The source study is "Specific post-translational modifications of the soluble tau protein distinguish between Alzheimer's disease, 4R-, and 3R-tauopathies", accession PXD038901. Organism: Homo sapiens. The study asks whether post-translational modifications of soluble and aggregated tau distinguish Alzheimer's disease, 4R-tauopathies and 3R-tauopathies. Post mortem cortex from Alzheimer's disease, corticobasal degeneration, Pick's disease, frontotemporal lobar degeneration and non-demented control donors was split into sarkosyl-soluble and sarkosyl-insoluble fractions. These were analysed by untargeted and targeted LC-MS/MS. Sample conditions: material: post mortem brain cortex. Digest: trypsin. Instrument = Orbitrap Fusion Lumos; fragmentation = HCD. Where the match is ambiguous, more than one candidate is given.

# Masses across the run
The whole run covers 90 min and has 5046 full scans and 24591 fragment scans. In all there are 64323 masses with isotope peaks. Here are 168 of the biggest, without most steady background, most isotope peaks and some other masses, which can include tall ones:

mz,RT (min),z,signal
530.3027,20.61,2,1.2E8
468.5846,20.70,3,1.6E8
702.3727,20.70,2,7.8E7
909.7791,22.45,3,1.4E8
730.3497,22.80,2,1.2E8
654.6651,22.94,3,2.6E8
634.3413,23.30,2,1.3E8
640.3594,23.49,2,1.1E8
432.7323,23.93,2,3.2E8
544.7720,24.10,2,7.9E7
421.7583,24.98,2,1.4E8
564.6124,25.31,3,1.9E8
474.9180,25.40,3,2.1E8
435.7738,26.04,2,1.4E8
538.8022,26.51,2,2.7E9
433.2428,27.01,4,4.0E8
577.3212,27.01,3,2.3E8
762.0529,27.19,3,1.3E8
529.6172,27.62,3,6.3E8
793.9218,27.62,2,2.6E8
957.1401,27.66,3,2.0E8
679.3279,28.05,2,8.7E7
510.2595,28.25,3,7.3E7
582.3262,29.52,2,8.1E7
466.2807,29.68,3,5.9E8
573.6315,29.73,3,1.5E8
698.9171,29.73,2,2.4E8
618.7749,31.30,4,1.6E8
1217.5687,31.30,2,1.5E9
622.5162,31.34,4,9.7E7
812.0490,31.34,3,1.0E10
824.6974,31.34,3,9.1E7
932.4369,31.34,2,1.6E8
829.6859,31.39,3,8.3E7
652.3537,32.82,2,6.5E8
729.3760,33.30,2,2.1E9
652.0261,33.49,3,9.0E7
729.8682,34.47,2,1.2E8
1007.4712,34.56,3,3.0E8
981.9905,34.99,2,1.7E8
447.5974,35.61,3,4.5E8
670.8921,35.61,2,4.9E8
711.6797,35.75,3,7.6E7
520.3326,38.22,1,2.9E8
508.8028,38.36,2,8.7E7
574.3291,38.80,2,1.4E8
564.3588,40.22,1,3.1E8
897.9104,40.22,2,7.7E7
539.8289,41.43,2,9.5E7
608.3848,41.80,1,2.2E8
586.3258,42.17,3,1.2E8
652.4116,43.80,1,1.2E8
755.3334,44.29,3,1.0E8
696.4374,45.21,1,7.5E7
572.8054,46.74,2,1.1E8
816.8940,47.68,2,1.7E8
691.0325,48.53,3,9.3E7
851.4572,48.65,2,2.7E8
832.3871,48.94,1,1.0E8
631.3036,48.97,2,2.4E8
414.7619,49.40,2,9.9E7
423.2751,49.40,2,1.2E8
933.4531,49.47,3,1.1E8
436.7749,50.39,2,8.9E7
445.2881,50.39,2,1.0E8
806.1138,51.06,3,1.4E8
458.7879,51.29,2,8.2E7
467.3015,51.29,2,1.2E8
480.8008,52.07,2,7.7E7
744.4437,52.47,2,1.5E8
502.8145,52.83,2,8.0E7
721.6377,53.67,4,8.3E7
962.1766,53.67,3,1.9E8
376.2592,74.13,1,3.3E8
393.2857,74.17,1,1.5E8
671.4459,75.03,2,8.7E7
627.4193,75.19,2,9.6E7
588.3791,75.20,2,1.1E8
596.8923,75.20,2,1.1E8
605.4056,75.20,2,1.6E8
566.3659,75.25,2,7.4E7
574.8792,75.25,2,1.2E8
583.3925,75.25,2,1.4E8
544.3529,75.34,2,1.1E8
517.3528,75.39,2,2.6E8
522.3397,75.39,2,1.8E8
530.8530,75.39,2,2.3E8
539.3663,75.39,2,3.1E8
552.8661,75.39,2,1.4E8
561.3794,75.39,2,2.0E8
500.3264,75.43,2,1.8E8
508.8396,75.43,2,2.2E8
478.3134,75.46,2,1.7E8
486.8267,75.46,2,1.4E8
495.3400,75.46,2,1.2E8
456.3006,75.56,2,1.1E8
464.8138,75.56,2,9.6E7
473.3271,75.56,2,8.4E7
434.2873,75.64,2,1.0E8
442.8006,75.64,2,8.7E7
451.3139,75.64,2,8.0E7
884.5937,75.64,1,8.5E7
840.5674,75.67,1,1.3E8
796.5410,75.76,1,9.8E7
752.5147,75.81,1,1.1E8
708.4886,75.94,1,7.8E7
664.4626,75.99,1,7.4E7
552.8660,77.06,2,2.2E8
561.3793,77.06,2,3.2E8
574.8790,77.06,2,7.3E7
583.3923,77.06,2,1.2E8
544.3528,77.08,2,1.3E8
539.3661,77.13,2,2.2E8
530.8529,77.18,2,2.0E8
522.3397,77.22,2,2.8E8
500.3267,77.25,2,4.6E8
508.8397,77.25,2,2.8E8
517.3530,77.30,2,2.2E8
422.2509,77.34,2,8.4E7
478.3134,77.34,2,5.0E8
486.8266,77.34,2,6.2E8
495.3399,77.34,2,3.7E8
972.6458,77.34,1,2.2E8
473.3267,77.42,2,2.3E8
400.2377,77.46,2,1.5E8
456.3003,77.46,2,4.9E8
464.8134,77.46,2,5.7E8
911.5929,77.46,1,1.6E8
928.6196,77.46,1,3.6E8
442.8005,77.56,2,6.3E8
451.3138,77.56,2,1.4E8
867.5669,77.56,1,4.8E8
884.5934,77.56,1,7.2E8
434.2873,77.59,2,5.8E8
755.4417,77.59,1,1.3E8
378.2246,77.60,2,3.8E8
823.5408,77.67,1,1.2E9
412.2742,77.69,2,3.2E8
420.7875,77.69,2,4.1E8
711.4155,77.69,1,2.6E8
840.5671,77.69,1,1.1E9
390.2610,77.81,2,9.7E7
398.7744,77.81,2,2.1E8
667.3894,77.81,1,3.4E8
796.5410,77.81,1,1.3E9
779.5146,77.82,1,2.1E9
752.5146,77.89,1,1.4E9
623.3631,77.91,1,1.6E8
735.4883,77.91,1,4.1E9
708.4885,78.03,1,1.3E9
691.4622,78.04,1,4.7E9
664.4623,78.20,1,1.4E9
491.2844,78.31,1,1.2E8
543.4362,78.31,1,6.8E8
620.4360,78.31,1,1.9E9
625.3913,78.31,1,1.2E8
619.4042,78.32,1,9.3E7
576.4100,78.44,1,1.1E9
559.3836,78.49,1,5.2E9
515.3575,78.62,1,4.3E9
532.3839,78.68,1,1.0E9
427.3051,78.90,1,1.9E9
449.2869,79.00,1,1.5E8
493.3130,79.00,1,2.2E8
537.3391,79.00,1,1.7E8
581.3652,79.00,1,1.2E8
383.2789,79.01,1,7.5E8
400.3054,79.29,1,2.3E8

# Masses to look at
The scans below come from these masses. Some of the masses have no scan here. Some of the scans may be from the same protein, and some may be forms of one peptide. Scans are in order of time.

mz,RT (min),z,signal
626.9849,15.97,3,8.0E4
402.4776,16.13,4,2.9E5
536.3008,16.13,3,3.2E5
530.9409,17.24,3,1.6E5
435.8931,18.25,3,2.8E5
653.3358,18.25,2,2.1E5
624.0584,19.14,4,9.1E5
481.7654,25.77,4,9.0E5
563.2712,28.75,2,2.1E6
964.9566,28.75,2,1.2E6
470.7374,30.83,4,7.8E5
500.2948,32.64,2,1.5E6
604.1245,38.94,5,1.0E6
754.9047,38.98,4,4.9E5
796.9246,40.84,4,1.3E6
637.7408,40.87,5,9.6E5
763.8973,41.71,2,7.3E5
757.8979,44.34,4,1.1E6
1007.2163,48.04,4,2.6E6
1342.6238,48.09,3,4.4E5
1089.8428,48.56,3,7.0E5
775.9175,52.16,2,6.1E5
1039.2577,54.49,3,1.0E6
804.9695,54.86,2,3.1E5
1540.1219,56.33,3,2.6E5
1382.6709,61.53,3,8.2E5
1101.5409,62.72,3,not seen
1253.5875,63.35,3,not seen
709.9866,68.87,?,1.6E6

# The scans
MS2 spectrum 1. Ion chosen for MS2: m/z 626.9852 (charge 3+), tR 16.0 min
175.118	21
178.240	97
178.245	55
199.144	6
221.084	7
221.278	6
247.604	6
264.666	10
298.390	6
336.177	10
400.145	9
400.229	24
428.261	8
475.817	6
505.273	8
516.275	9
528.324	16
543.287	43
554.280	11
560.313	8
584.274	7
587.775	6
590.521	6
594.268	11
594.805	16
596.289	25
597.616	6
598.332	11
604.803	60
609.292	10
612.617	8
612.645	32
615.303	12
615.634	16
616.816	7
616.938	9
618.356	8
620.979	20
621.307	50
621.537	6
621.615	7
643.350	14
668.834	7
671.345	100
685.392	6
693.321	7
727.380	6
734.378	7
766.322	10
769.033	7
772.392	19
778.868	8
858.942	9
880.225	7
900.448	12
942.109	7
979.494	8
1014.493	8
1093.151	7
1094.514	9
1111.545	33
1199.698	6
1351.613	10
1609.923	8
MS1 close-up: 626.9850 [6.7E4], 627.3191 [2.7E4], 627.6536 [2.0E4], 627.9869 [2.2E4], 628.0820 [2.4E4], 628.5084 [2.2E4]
Annotation: y1 +R 175.118, y4 +PGA 400.229, y5 +K 528.324, y5^2 264.666, y6 +D 643.350, y7 +E 772.392, y8 +Q 900.448, y9 +N 1014.493, y10 +P 1111.545, y11^2 +P 604.803, y12^2 +Q 668.834, b4 428.261, b5 +D 543.287, b6 +Q 671.345, b6^2 336.177, b9 +PPN 979.494, b10^2 +Q 554.280, b12 +ED 1351.613, y10-17 1094.514, y11-17^2 596.289, p-18^3 620.979, p-17^3 621.307
Likeliest peptide: RGTLDQPPNQEDKPGAR (high, 99%)
From: CRACD-like protein (CRACDL, Q6NV74)

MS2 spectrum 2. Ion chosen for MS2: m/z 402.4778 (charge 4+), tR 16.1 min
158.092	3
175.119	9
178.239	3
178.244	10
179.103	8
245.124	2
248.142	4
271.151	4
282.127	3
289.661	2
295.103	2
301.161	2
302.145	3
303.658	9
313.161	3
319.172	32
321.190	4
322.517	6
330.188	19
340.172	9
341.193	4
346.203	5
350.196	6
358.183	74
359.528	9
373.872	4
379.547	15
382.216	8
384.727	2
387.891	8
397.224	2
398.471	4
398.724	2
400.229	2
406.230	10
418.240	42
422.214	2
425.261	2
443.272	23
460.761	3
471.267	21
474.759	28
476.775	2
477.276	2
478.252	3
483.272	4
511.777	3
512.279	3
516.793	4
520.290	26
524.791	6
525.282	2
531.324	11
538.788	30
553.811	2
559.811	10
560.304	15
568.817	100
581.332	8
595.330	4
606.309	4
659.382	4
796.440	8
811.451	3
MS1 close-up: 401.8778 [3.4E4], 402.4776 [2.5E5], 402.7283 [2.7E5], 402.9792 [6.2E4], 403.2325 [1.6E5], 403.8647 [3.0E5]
Annotation: y1 +R 175.119, y3 +GS 319.172, y4 +V 418.240, y5 +I 531.324, y6 +Q 659.382, y7 +H 796.440, y7^2 398.724, y8^2 +R 476.775, y9^2 +S 520.290, y10^2 +P 568.817, y10^3 379.547, b3 +RGG 271.151, b4 +S 358.183, b5 +L 471.267, b8 +PSR 811.451, b8^2 406.230, b9^2 +H 474.759, b10^2 +Q 538.788, b10^3 359.528, b11^2 +I 595.330, b11^3 397.224, y1-17 158.092, y2-17 245.124, y3-18 301.161, y3-17 302.145, y4-18 400.229, y6-18^2 321.190, y9-17^2 511.777, y10-18^2 559.811, y10-17^2 560.304, b4-18 340.172, a4 330.188, a5 443.272, int. PSR 341.193, int. PSRH 478.252, int. PSRHQ 606.309, y8^2+i 477.276, y9-17^2+i 512.279
Likeliest peptide: RGGSLPSRHQIVGSR (high, 99%)
From: Basement membrane-specific heparan sulfate proteoglycan core protein (HSPG2, P98160)

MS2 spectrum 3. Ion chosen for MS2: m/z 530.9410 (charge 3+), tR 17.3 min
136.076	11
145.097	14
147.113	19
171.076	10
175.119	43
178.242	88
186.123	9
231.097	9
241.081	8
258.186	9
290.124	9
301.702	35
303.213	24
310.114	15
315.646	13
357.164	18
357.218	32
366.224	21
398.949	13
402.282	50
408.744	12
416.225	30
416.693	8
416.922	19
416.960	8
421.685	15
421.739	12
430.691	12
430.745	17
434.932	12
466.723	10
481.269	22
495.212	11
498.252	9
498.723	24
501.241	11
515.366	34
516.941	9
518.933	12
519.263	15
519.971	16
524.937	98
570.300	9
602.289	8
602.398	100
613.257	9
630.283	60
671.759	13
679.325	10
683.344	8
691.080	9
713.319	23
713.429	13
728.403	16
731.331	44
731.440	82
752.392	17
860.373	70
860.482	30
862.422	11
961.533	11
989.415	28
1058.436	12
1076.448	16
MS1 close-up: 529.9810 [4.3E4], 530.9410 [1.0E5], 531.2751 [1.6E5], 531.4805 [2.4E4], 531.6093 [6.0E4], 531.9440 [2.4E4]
Annotation: y1 +R 175.119, y2 +K 303.213, y3 +V 402.282, y4 +L 515.366, y4^2 258.186, y5 +S 602.398, y5^2 301.702, y6 +E 731.440, y6^2 366.224, y7 +E 860.482, y7^2 430.745, y8 +T 961.533, y8^2 481.269, b4 501.241, b5 +E 630.283, b5^2 315.646, b6 +T 731.331, b7 +E 860.373, b7^2 430.691, b8 +E 989.415, b8^2 495.212, b9 +S 1076.448, y6-18 713.429, y6-18^2 357.218, y7-18^2 421.739, b5-17 613.257, b6-18 713.319, b6-18^2 357.164, b7-18^2 421.685, b9-18 1058.436, a5 602.289, p-18^3 524.937, int. TE 231.097
Likeliest peptide: QRN(deam)TETEESLVKR (fairly high, 85%); alternatively Q(deam)RNTETEESLVKR (very low, 10%)
From: Guanylate kinase (GUK1, Q16774)

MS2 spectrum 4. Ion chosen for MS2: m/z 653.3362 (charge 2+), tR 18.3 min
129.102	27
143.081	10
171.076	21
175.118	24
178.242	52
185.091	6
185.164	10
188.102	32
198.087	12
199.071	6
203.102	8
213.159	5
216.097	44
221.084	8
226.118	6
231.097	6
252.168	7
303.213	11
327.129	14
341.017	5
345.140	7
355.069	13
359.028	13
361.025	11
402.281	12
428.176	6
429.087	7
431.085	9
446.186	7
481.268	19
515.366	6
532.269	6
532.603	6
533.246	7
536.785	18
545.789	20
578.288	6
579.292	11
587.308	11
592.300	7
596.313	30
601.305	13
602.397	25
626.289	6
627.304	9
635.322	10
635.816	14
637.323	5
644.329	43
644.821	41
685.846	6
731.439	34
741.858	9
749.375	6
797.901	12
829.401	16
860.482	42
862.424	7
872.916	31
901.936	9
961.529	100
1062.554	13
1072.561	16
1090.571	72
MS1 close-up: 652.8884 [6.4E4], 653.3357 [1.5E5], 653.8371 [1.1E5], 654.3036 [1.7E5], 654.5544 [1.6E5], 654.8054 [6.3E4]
Compared with scan 3, this peptide measures about 285.14 Da lighter. Shared peaks include that scan's y2, y3, y4, y5, y6, y7, y8 and y8^2. Shifted by that mass: that scan's b4 to 216.097 (b2 here), b5 to 345.140 (b3 here), b6 to 446.186 (b4 here).
Annotation: y1 +R 175.118, y2 +K 303.213, y3 +V 402.281, y4 +L 515.366, y5 +S 602.397, y6 +E 731.439, y7 +E 860.482, y8 +T 961.529, y8^2 481.268, y9 +E 1090.571, y9^2 545.789, y10^2 +T 596.313, b2 +NT 216.097, b3 +E 345.140, b4 +T 446.186, y9-18 1072.561, y9-18^2 536.785, y10-18^2 587.308, b2-18 198.087, b2-17 199.071, b3-18 327.129, b4-18 428.176, a2 188.102, p-18^2 644.329, p-17^2 644.821, int. LV-28 185.164, int. TE-28 203.102, int. LV 213.159, int. TE 231.097
Likeliest peptide: NTETEESLVKR (high, 99%)
From: Guanylate kinase (GUK1, Q16774)

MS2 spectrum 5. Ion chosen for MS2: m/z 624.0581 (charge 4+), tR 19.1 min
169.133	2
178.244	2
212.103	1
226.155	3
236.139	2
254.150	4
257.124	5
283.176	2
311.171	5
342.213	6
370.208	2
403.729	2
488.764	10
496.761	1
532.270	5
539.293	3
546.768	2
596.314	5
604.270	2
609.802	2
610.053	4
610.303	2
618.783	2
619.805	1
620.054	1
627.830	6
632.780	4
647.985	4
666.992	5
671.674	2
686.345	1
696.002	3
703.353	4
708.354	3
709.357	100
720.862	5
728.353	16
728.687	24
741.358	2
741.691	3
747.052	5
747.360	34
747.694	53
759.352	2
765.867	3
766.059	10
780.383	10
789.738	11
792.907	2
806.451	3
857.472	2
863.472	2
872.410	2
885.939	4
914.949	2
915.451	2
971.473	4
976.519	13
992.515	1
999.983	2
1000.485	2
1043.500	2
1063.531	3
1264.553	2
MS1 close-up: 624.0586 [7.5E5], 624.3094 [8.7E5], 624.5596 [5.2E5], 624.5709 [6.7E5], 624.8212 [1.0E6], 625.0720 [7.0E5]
Annotation: no assignments
Likeliest peptide: unidentified

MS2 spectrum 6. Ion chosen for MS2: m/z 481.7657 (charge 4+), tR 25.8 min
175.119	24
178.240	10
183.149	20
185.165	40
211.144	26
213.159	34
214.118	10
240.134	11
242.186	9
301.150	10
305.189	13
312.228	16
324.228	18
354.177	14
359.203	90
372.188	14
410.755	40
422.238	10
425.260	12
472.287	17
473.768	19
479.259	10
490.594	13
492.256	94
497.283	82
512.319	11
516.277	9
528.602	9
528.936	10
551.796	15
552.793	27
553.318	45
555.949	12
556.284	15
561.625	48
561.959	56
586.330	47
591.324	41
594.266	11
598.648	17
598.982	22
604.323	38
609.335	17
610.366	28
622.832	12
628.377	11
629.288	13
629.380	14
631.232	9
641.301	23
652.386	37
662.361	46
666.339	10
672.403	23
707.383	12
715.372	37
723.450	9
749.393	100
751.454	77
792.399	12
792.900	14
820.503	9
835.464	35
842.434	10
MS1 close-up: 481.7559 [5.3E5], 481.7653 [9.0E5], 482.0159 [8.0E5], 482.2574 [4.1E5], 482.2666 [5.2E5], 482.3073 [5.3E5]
Annotation: y1 +R 175.119, y3 +PS 359.203, y4 +L 472.287, y5 +N 586.330, y6 +E 715.372, y7^2 +K 422.238, y8^2 +N 479.259, y9^2 +F 552.793, y10^2 +L 609.335, y13^2 +DNH 792.399, y13^3 528.602, y14^3 +V 561.625, y15^3 +K 604.323, b2 +IK 242.186, b6 707.383, b3-17 324.228, int. NKE-18 354.177, int. NKE 372.188, y13^3+i 528.936, y14^3+i 561.959, y13^2+i 792.900
Likeliest peptide: IKVDNHLFNKENLPSR (high, 99%)
From: Phosphatidylinositol 5-phosphate 4-kinase type-2 beta (PIP4K2B, P78356)

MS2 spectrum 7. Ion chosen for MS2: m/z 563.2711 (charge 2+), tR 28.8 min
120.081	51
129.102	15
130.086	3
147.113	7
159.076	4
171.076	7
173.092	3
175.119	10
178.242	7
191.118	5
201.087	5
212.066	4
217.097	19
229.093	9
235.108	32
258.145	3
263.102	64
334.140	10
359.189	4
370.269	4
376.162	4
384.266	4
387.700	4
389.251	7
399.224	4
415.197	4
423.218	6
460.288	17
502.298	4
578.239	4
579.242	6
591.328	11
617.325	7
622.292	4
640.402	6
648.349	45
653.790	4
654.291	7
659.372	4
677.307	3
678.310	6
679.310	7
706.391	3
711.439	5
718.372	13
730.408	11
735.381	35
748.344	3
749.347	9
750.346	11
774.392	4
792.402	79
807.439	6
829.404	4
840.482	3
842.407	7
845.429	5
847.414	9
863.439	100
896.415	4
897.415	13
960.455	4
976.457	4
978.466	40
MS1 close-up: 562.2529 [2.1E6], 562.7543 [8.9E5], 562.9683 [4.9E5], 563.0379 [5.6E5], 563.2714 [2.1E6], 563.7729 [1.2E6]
Annotation: y1 +R 175.119, y3 +TI 389.251, y4 +A 460.288, y5 +M 591.328, y6 +G 648.349, y7 +S 735.381, y8 +G 792.402, y9 +A 863.439, y10 +D 978.466, b2 +FD 263.102, b3 +A 334.140, y7-18^2 359.189, y8-18 774.392, y8-18^2 387.700, y9-18 845.429, y9-18^2 423.218, y10-18 960.455, a2 235.108, int. AT 173.092, Imm-F 120.081
Likeliest peptide: FDAGSGMATIR (high, 99%)
From: Basement membrane-specific heparan sulfate proteoglycan core protein (HSPG2, P98160)
Likely co-fragmented peptide: IKLEGVAEETDNLQK (3+, m/z 562.97): y1 147.113, y4 502.298, y5 617.325, b6 640.402, b7 711.439, y6 718.372, b8 840.482, y7 847.414, y8 976.457

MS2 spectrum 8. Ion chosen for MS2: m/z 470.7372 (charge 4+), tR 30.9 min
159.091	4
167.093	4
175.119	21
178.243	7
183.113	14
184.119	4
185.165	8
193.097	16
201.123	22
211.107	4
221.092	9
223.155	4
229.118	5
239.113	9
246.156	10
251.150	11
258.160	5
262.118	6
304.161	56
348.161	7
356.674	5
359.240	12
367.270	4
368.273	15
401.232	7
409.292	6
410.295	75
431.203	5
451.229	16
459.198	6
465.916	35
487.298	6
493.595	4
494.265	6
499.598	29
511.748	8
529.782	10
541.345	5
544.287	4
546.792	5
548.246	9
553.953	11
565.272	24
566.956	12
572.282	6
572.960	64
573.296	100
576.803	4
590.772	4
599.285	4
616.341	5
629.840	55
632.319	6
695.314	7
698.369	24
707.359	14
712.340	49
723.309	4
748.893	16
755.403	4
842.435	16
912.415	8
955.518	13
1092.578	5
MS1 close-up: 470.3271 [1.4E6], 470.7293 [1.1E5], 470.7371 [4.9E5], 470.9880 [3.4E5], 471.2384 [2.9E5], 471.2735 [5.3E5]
Annotation: y1 +R 175.119, y2 +E 304.161, y6^2 401.232, y8^2 +GE 494.265, y9^2 +A 529.782, y10^2 +S 573.296, y11^2 +L 629.840, y12^2 +H 698.369, y12^3 465.916, y13^2 +T 748.893, y13^3 499.598, y14^3 +Y 553.953, y15^3 +G 572.960, b2 +YG 221.092, a2 193.097, int. LS-18 183.113, int. LS 201.123, int. HL-28 223.155, int. TH 239.113, int. HL 251.150, int. GYTH 459.198
Likeliest peptide: YGYTHLSAGELLRDER (high, 99%)
From: UMP-CMP kinase (CMPK1, P30085)

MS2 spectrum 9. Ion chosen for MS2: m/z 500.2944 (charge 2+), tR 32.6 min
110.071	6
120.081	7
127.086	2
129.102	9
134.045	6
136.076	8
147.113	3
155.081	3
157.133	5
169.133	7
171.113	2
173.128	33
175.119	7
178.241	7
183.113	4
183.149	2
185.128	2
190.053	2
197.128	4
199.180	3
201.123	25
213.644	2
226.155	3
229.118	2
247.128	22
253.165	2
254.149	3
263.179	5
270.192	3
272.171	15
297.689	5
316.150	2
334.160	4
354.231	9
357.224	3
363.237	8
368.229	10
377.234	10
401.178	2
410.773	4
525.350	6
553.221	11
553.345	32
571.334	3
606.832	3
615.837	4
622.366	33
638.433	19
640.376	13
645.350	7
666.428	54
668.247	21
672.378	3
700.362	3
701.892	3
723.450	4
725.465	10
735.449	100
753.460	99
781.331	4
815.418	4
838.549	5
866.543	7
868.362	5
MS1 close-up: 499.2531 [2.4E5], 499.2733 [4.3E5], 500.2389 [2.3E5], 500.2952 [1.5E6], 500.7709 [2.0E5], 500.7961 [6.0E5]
Annotation: y1 +D 134.045, y2 +I 247.128, y3 +S 334.160, b2 +LR 270.192, b3 +S 357.224, b5 +PV 553.345, b6 +I 666.428, b7 +S 753.460, b7^2 377.234, b8 +I 866.543, y2-18 229.118, y3-18 316.150, b2-17 253.165, b7-18 735.449, b7-18^2 368.229, a5 525.350, a6 638.433, a7 725.465, a8 838.549, int. PV-28 169.133, int. IS-28 173.128, int. IS-18 183.113, int. PV 197.128, int. IS 201.123
Likeliest peptide: LRSPVISID (high, 99%)
From: Basement membrane-specific heparan sulfate proteoglycan core protein (HSPG2, P98160)

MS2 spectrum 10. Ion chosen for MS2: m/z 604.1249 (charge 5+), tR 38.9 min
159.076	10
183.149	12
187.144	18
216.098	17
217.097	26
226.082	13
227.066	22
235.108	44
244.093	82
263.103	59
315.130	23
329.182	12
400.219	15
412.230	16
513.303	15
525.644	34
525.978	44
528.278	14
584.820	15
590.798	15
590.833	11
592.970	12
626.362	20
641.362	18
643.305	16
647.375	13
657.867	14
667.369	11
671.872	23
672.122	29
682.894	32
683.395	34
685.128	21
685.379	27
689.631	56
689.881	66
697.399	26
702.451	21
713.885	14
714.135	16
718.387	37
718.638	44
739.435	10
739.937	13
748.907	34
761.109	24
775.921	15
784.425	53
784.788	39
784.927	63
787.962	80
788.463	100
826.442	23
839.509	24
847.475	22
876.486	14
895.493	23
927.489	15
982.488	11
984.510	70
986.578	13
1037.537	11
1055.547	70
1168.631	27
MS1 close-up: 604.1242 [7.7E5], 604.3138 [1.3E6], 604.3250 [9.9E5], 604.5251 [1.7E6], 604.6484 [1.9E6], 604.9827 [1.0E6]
Annotation: y6 702.451, y7 +H 839.509, y8 +F 986.578, y10^2 +GH 590.833, y11^2 +L 647.375, y12^2 +A 682.894, y13^2 +L 739.435, y14^2 +P 787.962, y14^3 525.644, b2 +FD 263.103, a2 235.108, y14^3+i 525.978, y12^2+i 683.395, y13^2+i 739.937, y14^2+i 788.463
Likeliest peptide: FDAGSGMATIRHPTPLALGHFHTVTLLR (fairly high, 90%)
From: Basement membrane-specific heparan sulfate proteoglycan core protein (HSPG2, P98160)
Likely co-fragmented peptide: DQASQLLAGTEATLGHAK (3+, m/z 604.31): b2 244.093, b3 315.130, y4 412.230, y6 626.362, b6 643.305, y7 697.399, y8 826.442, y9 927.489, y10 984.510, y11 1055.547, y12 1168.631

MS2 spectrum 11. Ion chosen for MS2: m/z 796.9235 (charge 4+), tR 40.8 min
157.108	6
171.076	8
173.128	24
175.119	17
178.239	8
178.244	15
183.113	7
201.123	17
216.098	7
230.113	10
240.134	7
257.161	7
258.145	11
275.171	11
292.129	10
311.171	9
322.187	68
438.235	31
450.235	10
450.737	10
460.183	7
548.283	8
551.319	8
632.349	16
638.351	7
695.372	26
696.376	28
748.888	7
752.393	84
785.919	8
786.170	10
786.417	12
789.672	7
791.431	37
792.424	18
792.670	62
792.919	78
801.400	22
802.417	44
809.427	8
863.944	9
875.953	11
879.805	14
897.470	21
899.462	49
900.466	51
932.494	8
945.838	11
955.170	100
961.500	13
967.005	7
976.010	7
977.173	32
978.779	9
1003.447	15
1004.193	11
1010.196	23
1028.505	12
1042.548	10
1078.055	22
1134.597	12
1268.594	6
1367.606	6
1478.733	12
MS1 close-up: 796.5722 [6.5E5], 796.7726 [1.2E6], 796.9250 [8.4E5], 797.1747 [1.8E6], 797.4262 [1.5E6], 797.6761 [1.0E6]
Annotation: y1 +R 175.119, y2 +F 322.187, y4 +PE 548.283, y14^2 791.431, y16^2 +PD 897.470, y17^2 +Q 961.500, y27^3 977.173, y28^3 +V 1010.196, b8 809.427, b12^2 632.349, b13^2 +Q 696.376, b15^2 +PD 802.417, b16^2 +F 875.953, b17^2 +I 932.494, b18^2 +S 976.010, b20^2 +FG 1078.055, b21^2 +L 1134.597, b25^3 879.805, b27^3 +PE 955.170, b28^3 +F 1004.193, y1-18 157.108, y7-17 801.400, y8-17 900.466, y8-17^2 450.737, b18-18^2 967.005, p-18^4 792.424, p-17^4 792.670, int. IS-28 173.128, int. IS-18 183.113, int. IS 201.123, int. TN 216.098, int. SFG 292.129, p-17^4+i 792.919
Likeliest peptide: RVPGSPTNLANRQPDFISFGLVGGRPEFR (high, 99%)
From: Basement membrane-specific heparan sulfate proteoglycan core protein (HSPG2, P98160)

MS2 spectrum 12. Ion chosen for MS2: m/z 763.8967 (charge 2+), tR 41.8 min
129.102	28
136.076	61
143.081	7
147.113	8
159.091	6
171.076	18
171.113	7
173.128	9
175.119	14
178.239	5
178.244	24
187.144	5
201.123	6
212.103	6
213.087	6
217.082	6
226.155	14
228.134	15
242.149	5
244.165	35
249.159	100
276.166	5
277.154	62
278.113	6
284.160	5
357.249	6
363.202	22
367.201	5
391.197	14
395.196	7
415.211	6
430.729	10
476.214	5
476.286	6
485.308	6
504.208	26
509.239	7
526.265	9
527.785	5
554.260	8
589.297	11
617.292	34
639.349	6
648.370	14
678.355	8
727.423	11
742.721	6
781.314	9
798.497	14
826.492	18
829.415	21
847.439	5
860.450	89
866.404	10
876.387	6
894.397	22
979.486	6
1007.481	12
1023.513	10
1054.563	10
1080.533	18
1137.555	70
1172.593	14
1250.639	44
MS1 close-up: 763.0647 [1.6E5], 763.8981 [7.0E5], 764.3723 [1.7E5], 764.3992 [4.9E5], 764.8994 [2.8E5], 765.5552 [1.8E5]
Annotation: y1 +K 147.113, y2 +P 244.165, y3 +I 357.249, y5 +GA 485.308, y6 +Y 648.370, y8 +PD 860.450, y8^2 430.729, y9 +Y 1023.513, y10 +G 1080.533, y11 +G 1137.555, y12 +L 1250.639, b2 +LY 277.154, y1-18 129.102, y2-18 226.155, a2 249.159, int. LG 171.113, int. PD 213.087, int. LGG 228.134, int. GAI 242.149, int. GGY 278.113, int. YLGG 391.197, int. PDYGA 504.208, int. PDYGAI 617.292, Imm-Y 136.076
Likeliest peptide: LYLGGYPDYGAIPK (high, 99%)
From: Basement membrane-specific heparan sulfate proteoglycan core protein (HSPG2, P98160)

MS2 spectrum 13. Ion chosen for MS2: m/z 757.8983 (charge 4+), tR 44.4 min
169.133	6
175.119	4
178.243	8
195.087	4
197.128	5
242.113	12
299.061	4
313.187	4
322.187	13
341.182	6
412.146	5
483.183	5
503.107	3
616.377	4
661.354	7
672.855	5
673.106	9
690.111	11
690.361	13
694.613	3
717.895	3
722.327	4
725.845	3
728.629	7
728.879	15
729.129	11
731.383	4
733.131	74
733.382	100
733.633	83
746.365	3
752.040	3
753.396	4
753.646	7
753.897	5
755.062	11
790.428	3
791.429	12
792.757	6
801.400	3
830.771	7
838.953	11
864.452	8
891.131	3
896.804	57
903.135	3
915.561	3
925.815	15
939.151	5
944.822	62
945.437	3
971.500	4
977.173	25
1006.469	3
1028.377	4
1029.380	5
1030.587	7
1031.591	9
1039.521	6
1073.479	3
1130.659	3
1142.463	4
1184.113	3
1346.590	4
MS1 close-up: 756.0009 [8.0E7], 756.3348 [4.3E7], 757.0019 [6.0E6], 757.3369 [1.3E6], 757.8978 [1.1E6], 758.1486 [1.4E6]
Against scan 11, the neutral mass is about 156.10 Da lighter. Shared peaks include that scan's y1, y2, y14^2 and y27^3. Moved by the same mass, divided by the ion's charge: scan 11's b27^3 to 903.135 (b26^3 here).
Annotation: y1 +R 175.119, y2 +F 322.187, y9 1030.587, y12^2 +SFG 661.354, y13^2 +I 717.895, y14^2 +F 791.429, y19^3 731.383, y20^3 +A 755.062, y21^3 +L 792.757, y22^3 +N 830.771, y23^3 +T 864.452, y24^3 +P 896.804, y25^3 +S 925.815, y25^4 694.613, y26^3 +G 944.822, y27^3 +P 977.173, y27^4 733.131, b2 +VP 197.128, b4 +GS 341.182, b18^2 971.500, b26^3 903.135, y7-17 801.400, a2 169.133, a4 313.187, p-18^4 753.396, p-17^4 753.646, int. PGS 242.113, y27^4+i 733.382, y27^4+2i 733.633, p-17^4+i 753.897, y9+i 1031.591
Likeliest peptide: VPGSPTNLANRQPDFISFGLVGGRPEFR (high, 99%)
From: Basement membrane-specific heparan sulfate proteoglycan core protein (HSPG2, P98160)

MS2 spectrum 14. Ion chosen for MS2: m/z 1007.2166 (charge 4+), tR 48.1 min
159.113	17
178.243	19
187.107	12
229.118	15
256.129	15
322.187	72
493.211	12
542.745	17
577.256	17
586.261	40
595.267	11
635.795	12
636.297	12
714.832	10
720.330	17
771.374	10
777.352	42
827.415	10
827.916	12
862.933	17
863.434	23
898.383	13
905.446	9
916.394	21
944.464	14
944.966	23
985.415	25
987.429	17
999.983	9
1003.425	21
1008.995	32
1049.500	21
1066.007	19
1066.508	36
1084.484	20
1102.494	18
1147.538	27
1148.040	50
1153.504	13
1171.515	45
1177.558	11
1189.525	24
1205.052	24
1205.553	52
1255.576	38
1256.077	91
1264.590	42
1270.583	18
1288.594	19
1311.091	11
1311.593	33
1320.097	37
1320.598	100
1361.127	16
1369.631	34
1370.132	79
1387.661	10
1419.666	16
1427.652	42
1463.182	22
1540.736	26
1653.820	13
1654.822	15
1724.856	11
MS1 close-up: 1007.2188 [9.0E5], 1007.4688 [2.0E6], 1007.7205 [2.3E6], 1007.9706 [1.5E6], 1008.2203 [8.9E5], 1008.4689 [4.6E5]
Annotation: y2 +FR 322.187, y6 720.330, y7 +G 777.352, y8 +K 905.446, y10 +GS 1049.500, y11 +Q 1177.558, y12 +S 1264.590, y13 +Y 1427.652, y14 +L 1540.736, y15 +L 1653.820, y15^2 827.415, y16 +A 1724.856, y16^2 862.933, y17^2 +Y 944.464, y19^2 +DQ 1066.007, y20^2 +Y 1147.538, y21^2 +D 1205.052, y22^2 +T 1255.576, y23^2 +E 1320.097, y24^2 +V 1369.631, b8 916.394, b9 +S 1003.425, b10 +V 1102.494, b11 +S 1189.525, b11^2 595.267, b12 +V 1288.594, b13 +V 1387.661, y18-17^2 999.983, y23-18^2 1311.091, y23-17^2 1311.593, y24-17^2 1361.127, b8-18 898.383, b9-18 985.415, b9-18^2 493.211, b10-18 1084.484, b10-18^2 542.745, b11-18 1171.515, b11-18^2 586.261, b12-18 1270.583, b12-18^2 635.795, int. SV-28 159.113, int. SV 187.107, int. VE 229.118, b12-18^2+i 636.297, y15^2+i 827.916, y16^2+i 863.434, y17^2+i 944.966, y19^2+i 1066.508, y20^2+i 1148.040, y21^2+i 1205.553, y22^2+i 1256.077, y23^2+i 1320.598, y24^2+i 1370.132, y15+i 1654.822
Likeliest peptide: SPHWGSTYSVSVVETDYDQYALLYSQGSKGPGEDFR (high, 99%)
From: Prostaglandin-H2 D-isomerase (PTGDS, P41222)

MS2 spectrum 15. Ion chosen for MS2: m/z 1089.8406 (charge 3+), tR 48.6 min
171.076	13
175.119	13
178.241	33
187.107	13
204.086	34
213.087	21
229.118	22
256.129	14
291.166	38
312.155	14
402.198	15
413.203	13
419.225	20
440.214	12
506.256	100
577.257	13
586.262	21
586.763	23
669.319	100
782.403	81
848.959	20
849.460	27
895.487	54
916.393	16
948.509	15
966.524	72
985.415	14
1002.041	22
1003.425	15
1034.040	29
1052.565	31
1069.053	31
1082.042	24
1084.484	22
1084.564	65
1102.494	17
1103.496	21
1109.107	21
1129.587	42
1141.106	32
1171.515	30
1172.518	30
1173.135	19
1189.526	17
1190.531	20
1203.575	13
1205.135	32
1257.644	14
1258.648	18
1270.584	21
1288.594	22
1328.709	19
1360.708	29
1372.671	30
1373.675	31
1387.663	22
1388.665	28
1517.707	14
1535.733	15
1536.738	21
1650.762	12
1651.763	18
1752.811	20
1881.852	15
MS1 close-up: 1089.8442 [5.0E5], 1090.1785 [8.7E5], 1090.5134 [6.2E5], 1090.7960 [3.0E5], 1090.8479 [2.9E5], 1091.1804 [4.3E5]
Relative to scan 14, the neutral mass is about 758.34 Da lighter. The peaks in common include scan 14's b8, b9, b10, b11, b12 and b13. Shifted by that mass: that scan's y10 to 291.166 (y3 here), y11 to 419.225 (y4 here), y12 to 506.256 (y5 here), y13 to 669.319 (y6 here), y14 to 782.403 (y7 here).
Annotation: y3 +GSK 291.166, y4 +Q 419.225, y5 +S 506.256, y6 +Y 669.319, y7 +L 782.403, y8 +L 895.487, y9 +A 966.524, y10 +Y 1129.587, y11 +Q 1257.644, y12 +D 1372.671, y13 +Y 1535.733, y14 +D 1650.762, b8 916.393, b9 +S 1003.425, b10 +V 1102.494, b11 +S 1189.526, b12 +V 1288.594, b13 +V 1387.663, y4-17 402.198, y9-18 948.509, b9-18 985.415, b10-18 1084.484, b11-18 1171.515, b11-18^2 586.262, b12-18 1270.584, int. SV 187.107, int. VE 229.118, b11-18^2+i 586.763, b10+i 1103.496, b11-18+i 1172.518, b11+i 1190.531, y11+i 1258.648, y12+i 1373.675, b13+i 1388.665, y13+i 1536.738, y14+i 1651.763
Likeliest peptide: SPHWGSTYSVSVVETDYDQYALLYSQGSK (high, 99%)
From: Prostaglandin-H2 D-isomerase (PTGDS, P41222)

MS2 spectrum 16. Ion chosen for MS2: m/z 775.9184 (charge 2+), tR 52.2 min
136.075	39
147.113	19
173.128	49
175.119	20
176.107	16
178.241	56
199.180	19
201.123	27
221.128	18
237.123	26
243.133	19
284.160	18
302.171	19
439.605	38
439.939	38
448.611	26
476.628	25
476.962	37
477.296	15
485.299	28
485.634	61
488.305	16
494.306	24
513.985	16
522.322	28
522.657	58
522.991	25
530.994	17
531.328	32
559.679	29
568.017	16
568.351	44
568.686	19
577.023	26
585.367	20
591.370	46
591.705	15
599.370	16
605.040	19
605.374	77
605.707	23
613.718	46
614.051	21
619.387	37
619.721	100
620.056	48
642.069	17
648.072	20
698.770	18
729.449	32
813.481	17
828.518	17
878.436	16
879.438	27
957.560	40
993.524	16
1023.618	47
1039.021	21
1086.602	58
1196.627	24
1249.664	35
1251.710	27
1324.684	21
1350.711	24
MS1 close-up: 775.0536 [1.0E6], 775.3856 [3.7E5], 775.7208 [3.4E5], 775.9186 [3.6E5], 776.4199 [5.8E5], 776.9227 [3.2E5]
Annotation: y1 +K 147.113, y4 +ELV 488.305, y6 +LQ 729.449, y7 +V 828.518, y8 +E 957.560, y9 +E 1086.602, y10 +Y 1249.664, y11 +T 1350.711, b2 +SL 201.123, b3 +T 302.171, b3-18 284.160, a2 173.128, Imm-Y 136.075
Likeliest peptide: SLTYEEVLQELVK (high, 99%)
From: Rab11 family-interacting protein 2 (RAB11FIP2, Q7L804)

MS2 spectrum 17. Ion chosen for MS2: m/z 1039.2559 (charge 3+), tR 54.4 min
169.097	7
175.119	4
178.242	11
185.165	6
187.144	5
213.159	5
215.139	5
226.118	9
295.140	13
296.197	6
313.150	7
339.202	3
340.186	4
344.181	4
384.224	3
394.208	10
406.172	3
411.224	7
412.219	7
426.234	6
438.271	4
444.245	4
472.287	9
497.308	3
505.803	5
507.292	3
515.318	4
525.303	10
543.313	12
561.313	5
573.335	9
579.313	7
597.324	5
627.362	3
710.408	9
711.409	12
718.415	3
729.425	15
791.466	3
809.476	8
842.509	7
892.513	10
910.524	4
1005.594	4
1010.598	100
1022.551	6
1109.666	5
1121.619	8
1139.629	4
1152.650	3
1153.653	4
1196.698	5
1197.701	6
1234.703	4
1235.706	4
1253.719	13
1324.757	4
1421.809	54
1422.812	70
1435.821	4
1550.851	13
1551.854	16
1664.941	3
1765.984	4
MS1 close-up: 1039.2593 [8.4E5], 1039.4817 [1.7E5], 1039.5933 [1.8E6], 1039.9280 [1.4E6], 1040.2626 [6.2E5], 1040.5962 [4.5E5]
Annotation: y1 +R 175.119, y4 +PTV 472.287, y5 +T 573.335, y7 +GV 729.425, y8 +L 842.509, y10 +PA 1010.598, y10^2 505.803, y11 +V 1109.666, y12 +S 1196.698, y13 +G 1253.719, y13^2 627.362, y14 +A 1324.757, y15 +P 1421.809, y15^2 711.409, y16 +E 1550.851, b2 +VL 213.159, b5 +GSS 444.245, b6 +V 543.313, b12 1139.629, y13-18 1235.706, b4-18 339.202, b5-18 426.234, b6-18 525.303, b11-18 1022.551, b12-18 1121.619, b13-18 1234.703, a2 185.165, a6 515.318, int. PA 169.097, int. TI-28 187.144, int. TI 215.139, int. PAG 226.118, int. PAGS 313.150, int. PLE 340.186, int. TIE 344.181, int. PLEA 411.224, int. PAGSV 412.219, int. PALGV 438.271, int. PLEASV 597.324, y12+i 1197.701, y15+i 1422.812, y16+i 1551.854
Likeliest peptide: VLGSSVPLEASVLVTIEPAGSVPALGVTPTVR (high, 99%)
From: Basement membrane-specific heparan sulfate proteoglycan core protein (HSPG2, P98160)

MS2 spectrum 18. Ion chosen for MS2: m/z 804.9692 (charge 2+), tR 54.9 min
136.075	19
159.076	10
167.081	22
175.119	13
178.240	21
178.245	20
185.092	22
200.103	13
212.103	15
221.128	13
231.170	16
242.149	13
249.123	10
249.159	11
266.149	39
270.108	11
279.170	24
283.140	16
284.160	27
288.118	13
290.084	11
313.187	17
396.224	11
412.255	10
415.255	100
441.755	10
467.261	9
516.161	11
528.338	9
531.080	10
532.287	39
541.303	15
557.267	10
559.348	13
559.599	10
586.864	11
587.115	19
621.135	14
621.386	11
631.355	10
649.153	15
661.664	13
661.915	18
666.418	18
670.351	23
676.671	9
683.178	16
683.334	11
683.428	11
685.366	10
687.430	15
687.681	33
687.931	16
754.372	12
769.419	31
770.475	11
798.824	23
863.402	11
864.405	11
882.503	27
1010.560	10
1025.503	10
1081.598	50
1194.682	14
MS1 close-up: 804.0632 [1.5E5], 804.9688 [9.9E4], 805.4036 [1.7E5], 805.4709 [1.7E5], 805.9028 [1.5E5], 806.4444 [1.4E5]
Annotation: y2 +VL 231.170, y4 +PS 415.255, y5 +L 528.338, b2 +AQ 200.103, b6 557.267, b7 +L 670.351, b8 +V 769.419, b9 +I 882.503, b10 +Q 1010.560, b11 +A 1081.598, b12 +L 1194.682, int. PSV-18 266.149, int. PSV 284.160, int. AQL 313.187, int. AQLV 412.255
Likeliest peptide: AQASAQLVIQALPSVL (high, 99%)
From: Basement membrane-specific heparan sulfate proteoglycan core protein (HSPG2, P98160)

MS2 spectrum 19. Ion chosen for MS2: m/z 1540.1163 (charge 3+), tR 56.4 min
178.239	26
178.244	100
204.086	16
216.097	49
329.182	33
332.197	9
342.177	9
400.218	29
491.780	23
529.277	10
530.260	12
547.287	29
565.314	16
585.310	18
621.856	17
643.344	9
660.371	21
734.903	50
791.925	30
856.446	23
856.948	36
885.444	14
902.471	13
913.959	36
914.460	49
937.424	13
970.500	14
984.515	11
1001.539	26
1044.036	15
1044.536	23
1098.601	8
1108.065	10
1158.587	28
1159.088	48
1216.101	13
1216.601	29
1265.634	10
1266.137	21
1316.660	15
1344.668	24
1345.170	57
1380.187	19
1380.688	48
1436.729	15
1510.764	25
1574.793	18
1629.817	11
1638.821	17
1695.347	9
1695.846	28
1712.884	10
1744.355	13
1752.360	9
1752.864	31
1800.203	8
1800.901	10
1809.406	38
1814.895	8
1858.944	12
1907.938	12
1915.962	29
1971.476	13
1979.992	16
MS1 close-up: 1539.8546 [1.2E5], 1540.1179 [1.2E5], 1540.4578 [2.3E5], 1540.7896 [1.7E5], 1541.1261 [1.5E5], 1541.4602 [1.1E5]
Annotation: y5 585.310, y8^2 +QLR 491.780, y9^2 +F 565.314, y10^2 +L 621.856, y12^2 +PE 734.903, y13^2 +N 791.925, y14^2 +E 856.446, y15^2 +D 913.959, y16^2 +I 970.500, y17^2 +F 1044.036, y18^2 +Q 1108.065, y19^2 +T 1158.587, y20^2 +D 1216.101, y21^2 +V 1265.634, y23^2 +GT 1344.668, y24^2 +A 1380.187, y25^2 +L 1436.729, y27^2 +Q(deam)F 1574.793, y28^2 +Q 1638.821, y29^2 +N 1695.846, y30^2 +N 1752.864, y31^2 +L 1809.406, y32^2 +V 1858.944, y33^2 +N 1915.962, y34^2 +Q 1979.992, b2 +TN 216.097, b3 +I 329.182, b4 +A 400.218, b5 +F 547.287, b6 +L 660.371, b8 +QN 902.471, b9 +V 1001.539, y28-18^2 1629.817, y30-17^2 1744.355, y31-17^2 1800.901, y34-17^2 1971.476, b5-18 529.277, b5-17 530.260, b6-17 643.344, b8-17 885.444, b9-17 984.515, int. IAF 332.197, int. QNV 342.177, y14^2+i 856.948, y15^2+i 914.460, y17^2+i 1044.536, y19^2+i 1159.088, y20^2+i 1216.601, y21^2+i 1266.137, y23^2+i 1345.170, y24^2+i 1380.688
Likeliest peptide: TNIAFLQNVLNNQQ(deam)FLAGTVDTQFIDENPELFQLRPAQNR (low, 40%); alternatively TNIAFLQNVLNNQQFLAGTVDTQ(deam)FIDENPELFQLRPAQNR (very low, 10%); alternatively TNIAFLQNVLN(deam)NQQFLAGTVDTQFIDENPELFQLRPAQNR (very low, 10%); alternatively TNIAFLQNVLNNQ(deam)QFLAGTVDTQFIDENPELFQLRPAQNR (very low, 5%)
From: Pyruvate carboxylase, mitochondrial (PC, P11498), if the peptide is right

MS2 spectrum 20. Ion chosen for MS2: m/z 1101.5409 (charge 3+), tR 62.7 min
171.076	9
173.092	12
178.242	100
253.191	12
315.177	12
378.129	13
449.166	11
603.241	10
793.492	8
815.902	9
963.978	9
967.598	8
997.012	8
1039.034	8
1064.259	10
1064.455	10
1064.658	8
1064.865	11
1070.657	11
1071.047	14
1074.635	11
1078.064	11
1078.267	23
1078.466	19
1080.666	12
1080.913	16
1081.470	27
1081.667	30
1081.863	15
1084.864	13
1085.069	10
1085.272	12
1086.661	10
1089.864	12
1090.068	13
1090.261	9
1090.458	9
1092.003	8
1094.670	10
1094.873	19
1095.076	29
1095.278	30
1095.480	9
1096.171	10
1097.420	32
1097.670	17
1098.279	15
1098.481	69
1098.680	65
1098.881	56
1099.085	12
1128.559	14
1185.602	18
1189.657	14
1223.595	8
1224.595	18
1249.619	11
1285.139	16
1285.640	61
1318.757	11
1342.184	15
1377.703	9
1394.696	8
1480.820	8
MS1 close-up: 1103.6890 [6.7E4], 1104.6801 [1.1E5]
Annotation: y9 1074.635, y10 +D 1189.657, y12 +YK 1480.820, y16^2 963.978, y18^2 +TL 1071.047, y19^2 +D 1128.559, y21^2 +EL 1249.619, y22^2 +A 1285.139, b2 +TA 173.092, b6-18 603.241
Likeliest peptide: TAFDDAIAELDTLN(deam)EDSYKDSTLIMQLLR (fairly high, 85%)
From: 14-3-3 protein gamma (YWHAG, P61981)

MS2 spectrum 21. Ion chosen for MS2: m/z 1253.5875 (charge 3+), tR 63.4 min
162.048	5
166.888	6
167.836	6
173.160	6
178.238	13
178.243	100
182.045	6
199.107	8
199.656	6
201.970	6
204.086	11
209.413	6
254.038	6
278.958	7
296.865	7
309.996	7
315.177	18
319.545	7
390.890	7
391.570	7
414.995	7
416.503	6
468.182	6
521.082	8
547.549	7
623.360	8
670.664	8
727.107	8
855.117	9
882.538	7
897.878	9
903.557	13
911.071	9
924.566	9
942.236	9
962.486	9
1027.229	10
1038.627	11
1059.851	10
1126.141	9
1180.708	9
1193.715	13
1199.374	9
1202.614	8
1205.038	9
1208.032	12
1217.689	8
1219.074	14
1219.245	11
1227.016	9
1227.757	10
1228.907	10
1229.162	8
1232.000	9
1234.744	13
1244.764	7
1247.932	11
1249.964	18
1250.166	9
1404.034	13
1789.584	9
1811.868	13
Annotation: no assignments
Likeliest peptide: unknown

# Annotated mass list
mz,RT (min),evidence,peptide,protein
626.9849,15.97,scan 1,RGTLDQPPNQEDKPGAR,CRACDL
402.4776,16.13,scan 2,RGGSLPSRHQIVGSR,HSPG2
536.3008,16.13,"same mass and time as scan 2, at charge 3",RGGSLPSRHQIVGSR,HSPG2
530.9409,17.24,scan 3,QRN(deam)TETEESLVKR (site uncertain),GUK1
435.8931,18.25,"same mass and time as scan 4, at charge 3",NTETEESLVKR,GUK1
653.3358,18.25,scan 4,NTETEESLVKR,GUK1
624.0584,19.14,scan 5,no label,-
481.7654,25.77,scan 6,IKVDNHLFNKENLPSR,PIP4K2B
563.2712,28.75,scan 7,FDAGSGMATIR,HSPG2
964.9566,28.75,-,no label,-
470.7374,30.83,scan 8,YGYTHLSAGELLRDER,CMPK1
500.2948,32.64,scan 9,LRSPVISID,HSPG2
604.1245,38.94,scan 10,FDAGSGMATIRHPTPLALGHFHTVTLLR,HSPG2
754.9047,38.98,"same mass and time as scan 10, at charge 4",FDAGSGMATIRHPTPLALGHFHTVTLLR,HSPG2
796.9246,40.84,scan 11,RVPGSPTNLANRQPDFISFGLVGGRPEFR,HSPG2
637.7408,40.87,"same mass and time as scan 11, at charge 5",RVPGSPTNLANRQPDFISFGLVGGRPEFR,HSPG2
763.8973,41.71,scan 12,LYLGGYPDYGAIPK,HSPG2
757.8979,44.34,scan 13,VPGSPTNLANRQPDFISFGLVGGRPEFR,HSPG2
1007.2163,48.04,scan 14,SPHWGSTYSVSVVETDYDQYALLYSQGSKGPGEDFR,PTGDS
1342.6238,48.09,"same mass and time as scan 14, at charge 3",SPHWGSTYSVSVVETDYDQYALLYSQGSKGPGEDFR,PTGDS
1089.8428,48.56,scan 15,SPHWGSTYSVSVVETDYDQYALLYSQGSK,PTGDS
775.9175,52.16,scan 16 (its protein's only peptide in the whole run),SLTYEEVLQELVK,RAB11FIP2 (rests on one peptide)
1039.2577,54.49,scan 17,VLGSSVPLEASVLVTIEPAGSVPALGVTPTVR,HSPG2
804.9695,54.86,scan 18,AQASAQLVIQALPSVL,HSPG2
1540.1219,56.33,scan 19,TNIAFLQNVLNNQQ(deam)FLAGTVDTQFIDENPELFQLRPAQNR (only a guess),"PC, if the peptide is right"
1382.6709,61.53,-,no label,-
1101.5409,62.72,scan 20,TAFDDAIAELDTLN(deam)EDSYKDSTLIMQLLR,YWHAG
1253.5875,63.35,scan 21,no label,-
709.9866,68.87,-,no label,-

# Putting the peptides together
- Scans 2, 7, 9, 10, 11, 12, 13, 17 and 18: 9 peptides of Basement membrane-specific heparan sulfate proteoglycan core protein (HSPG2, P98160). These scans cover residues 2409-2440, 2570-2584, 3019-3027, 3475-3490, 3708-3764 and 3796-3809 of its 4391 residues.
- Scans 3 and 4: 2 peptides of Guanylate kinase (GUK1, Q16774). These scans cover residues 136-148 of its 197 residues.
- Scans 14 and 15: 2 peptides of Prostaglandin-H2 D-isomerase (PTGDS, P41222). These scans cover residues 109-144 of its 190 residues.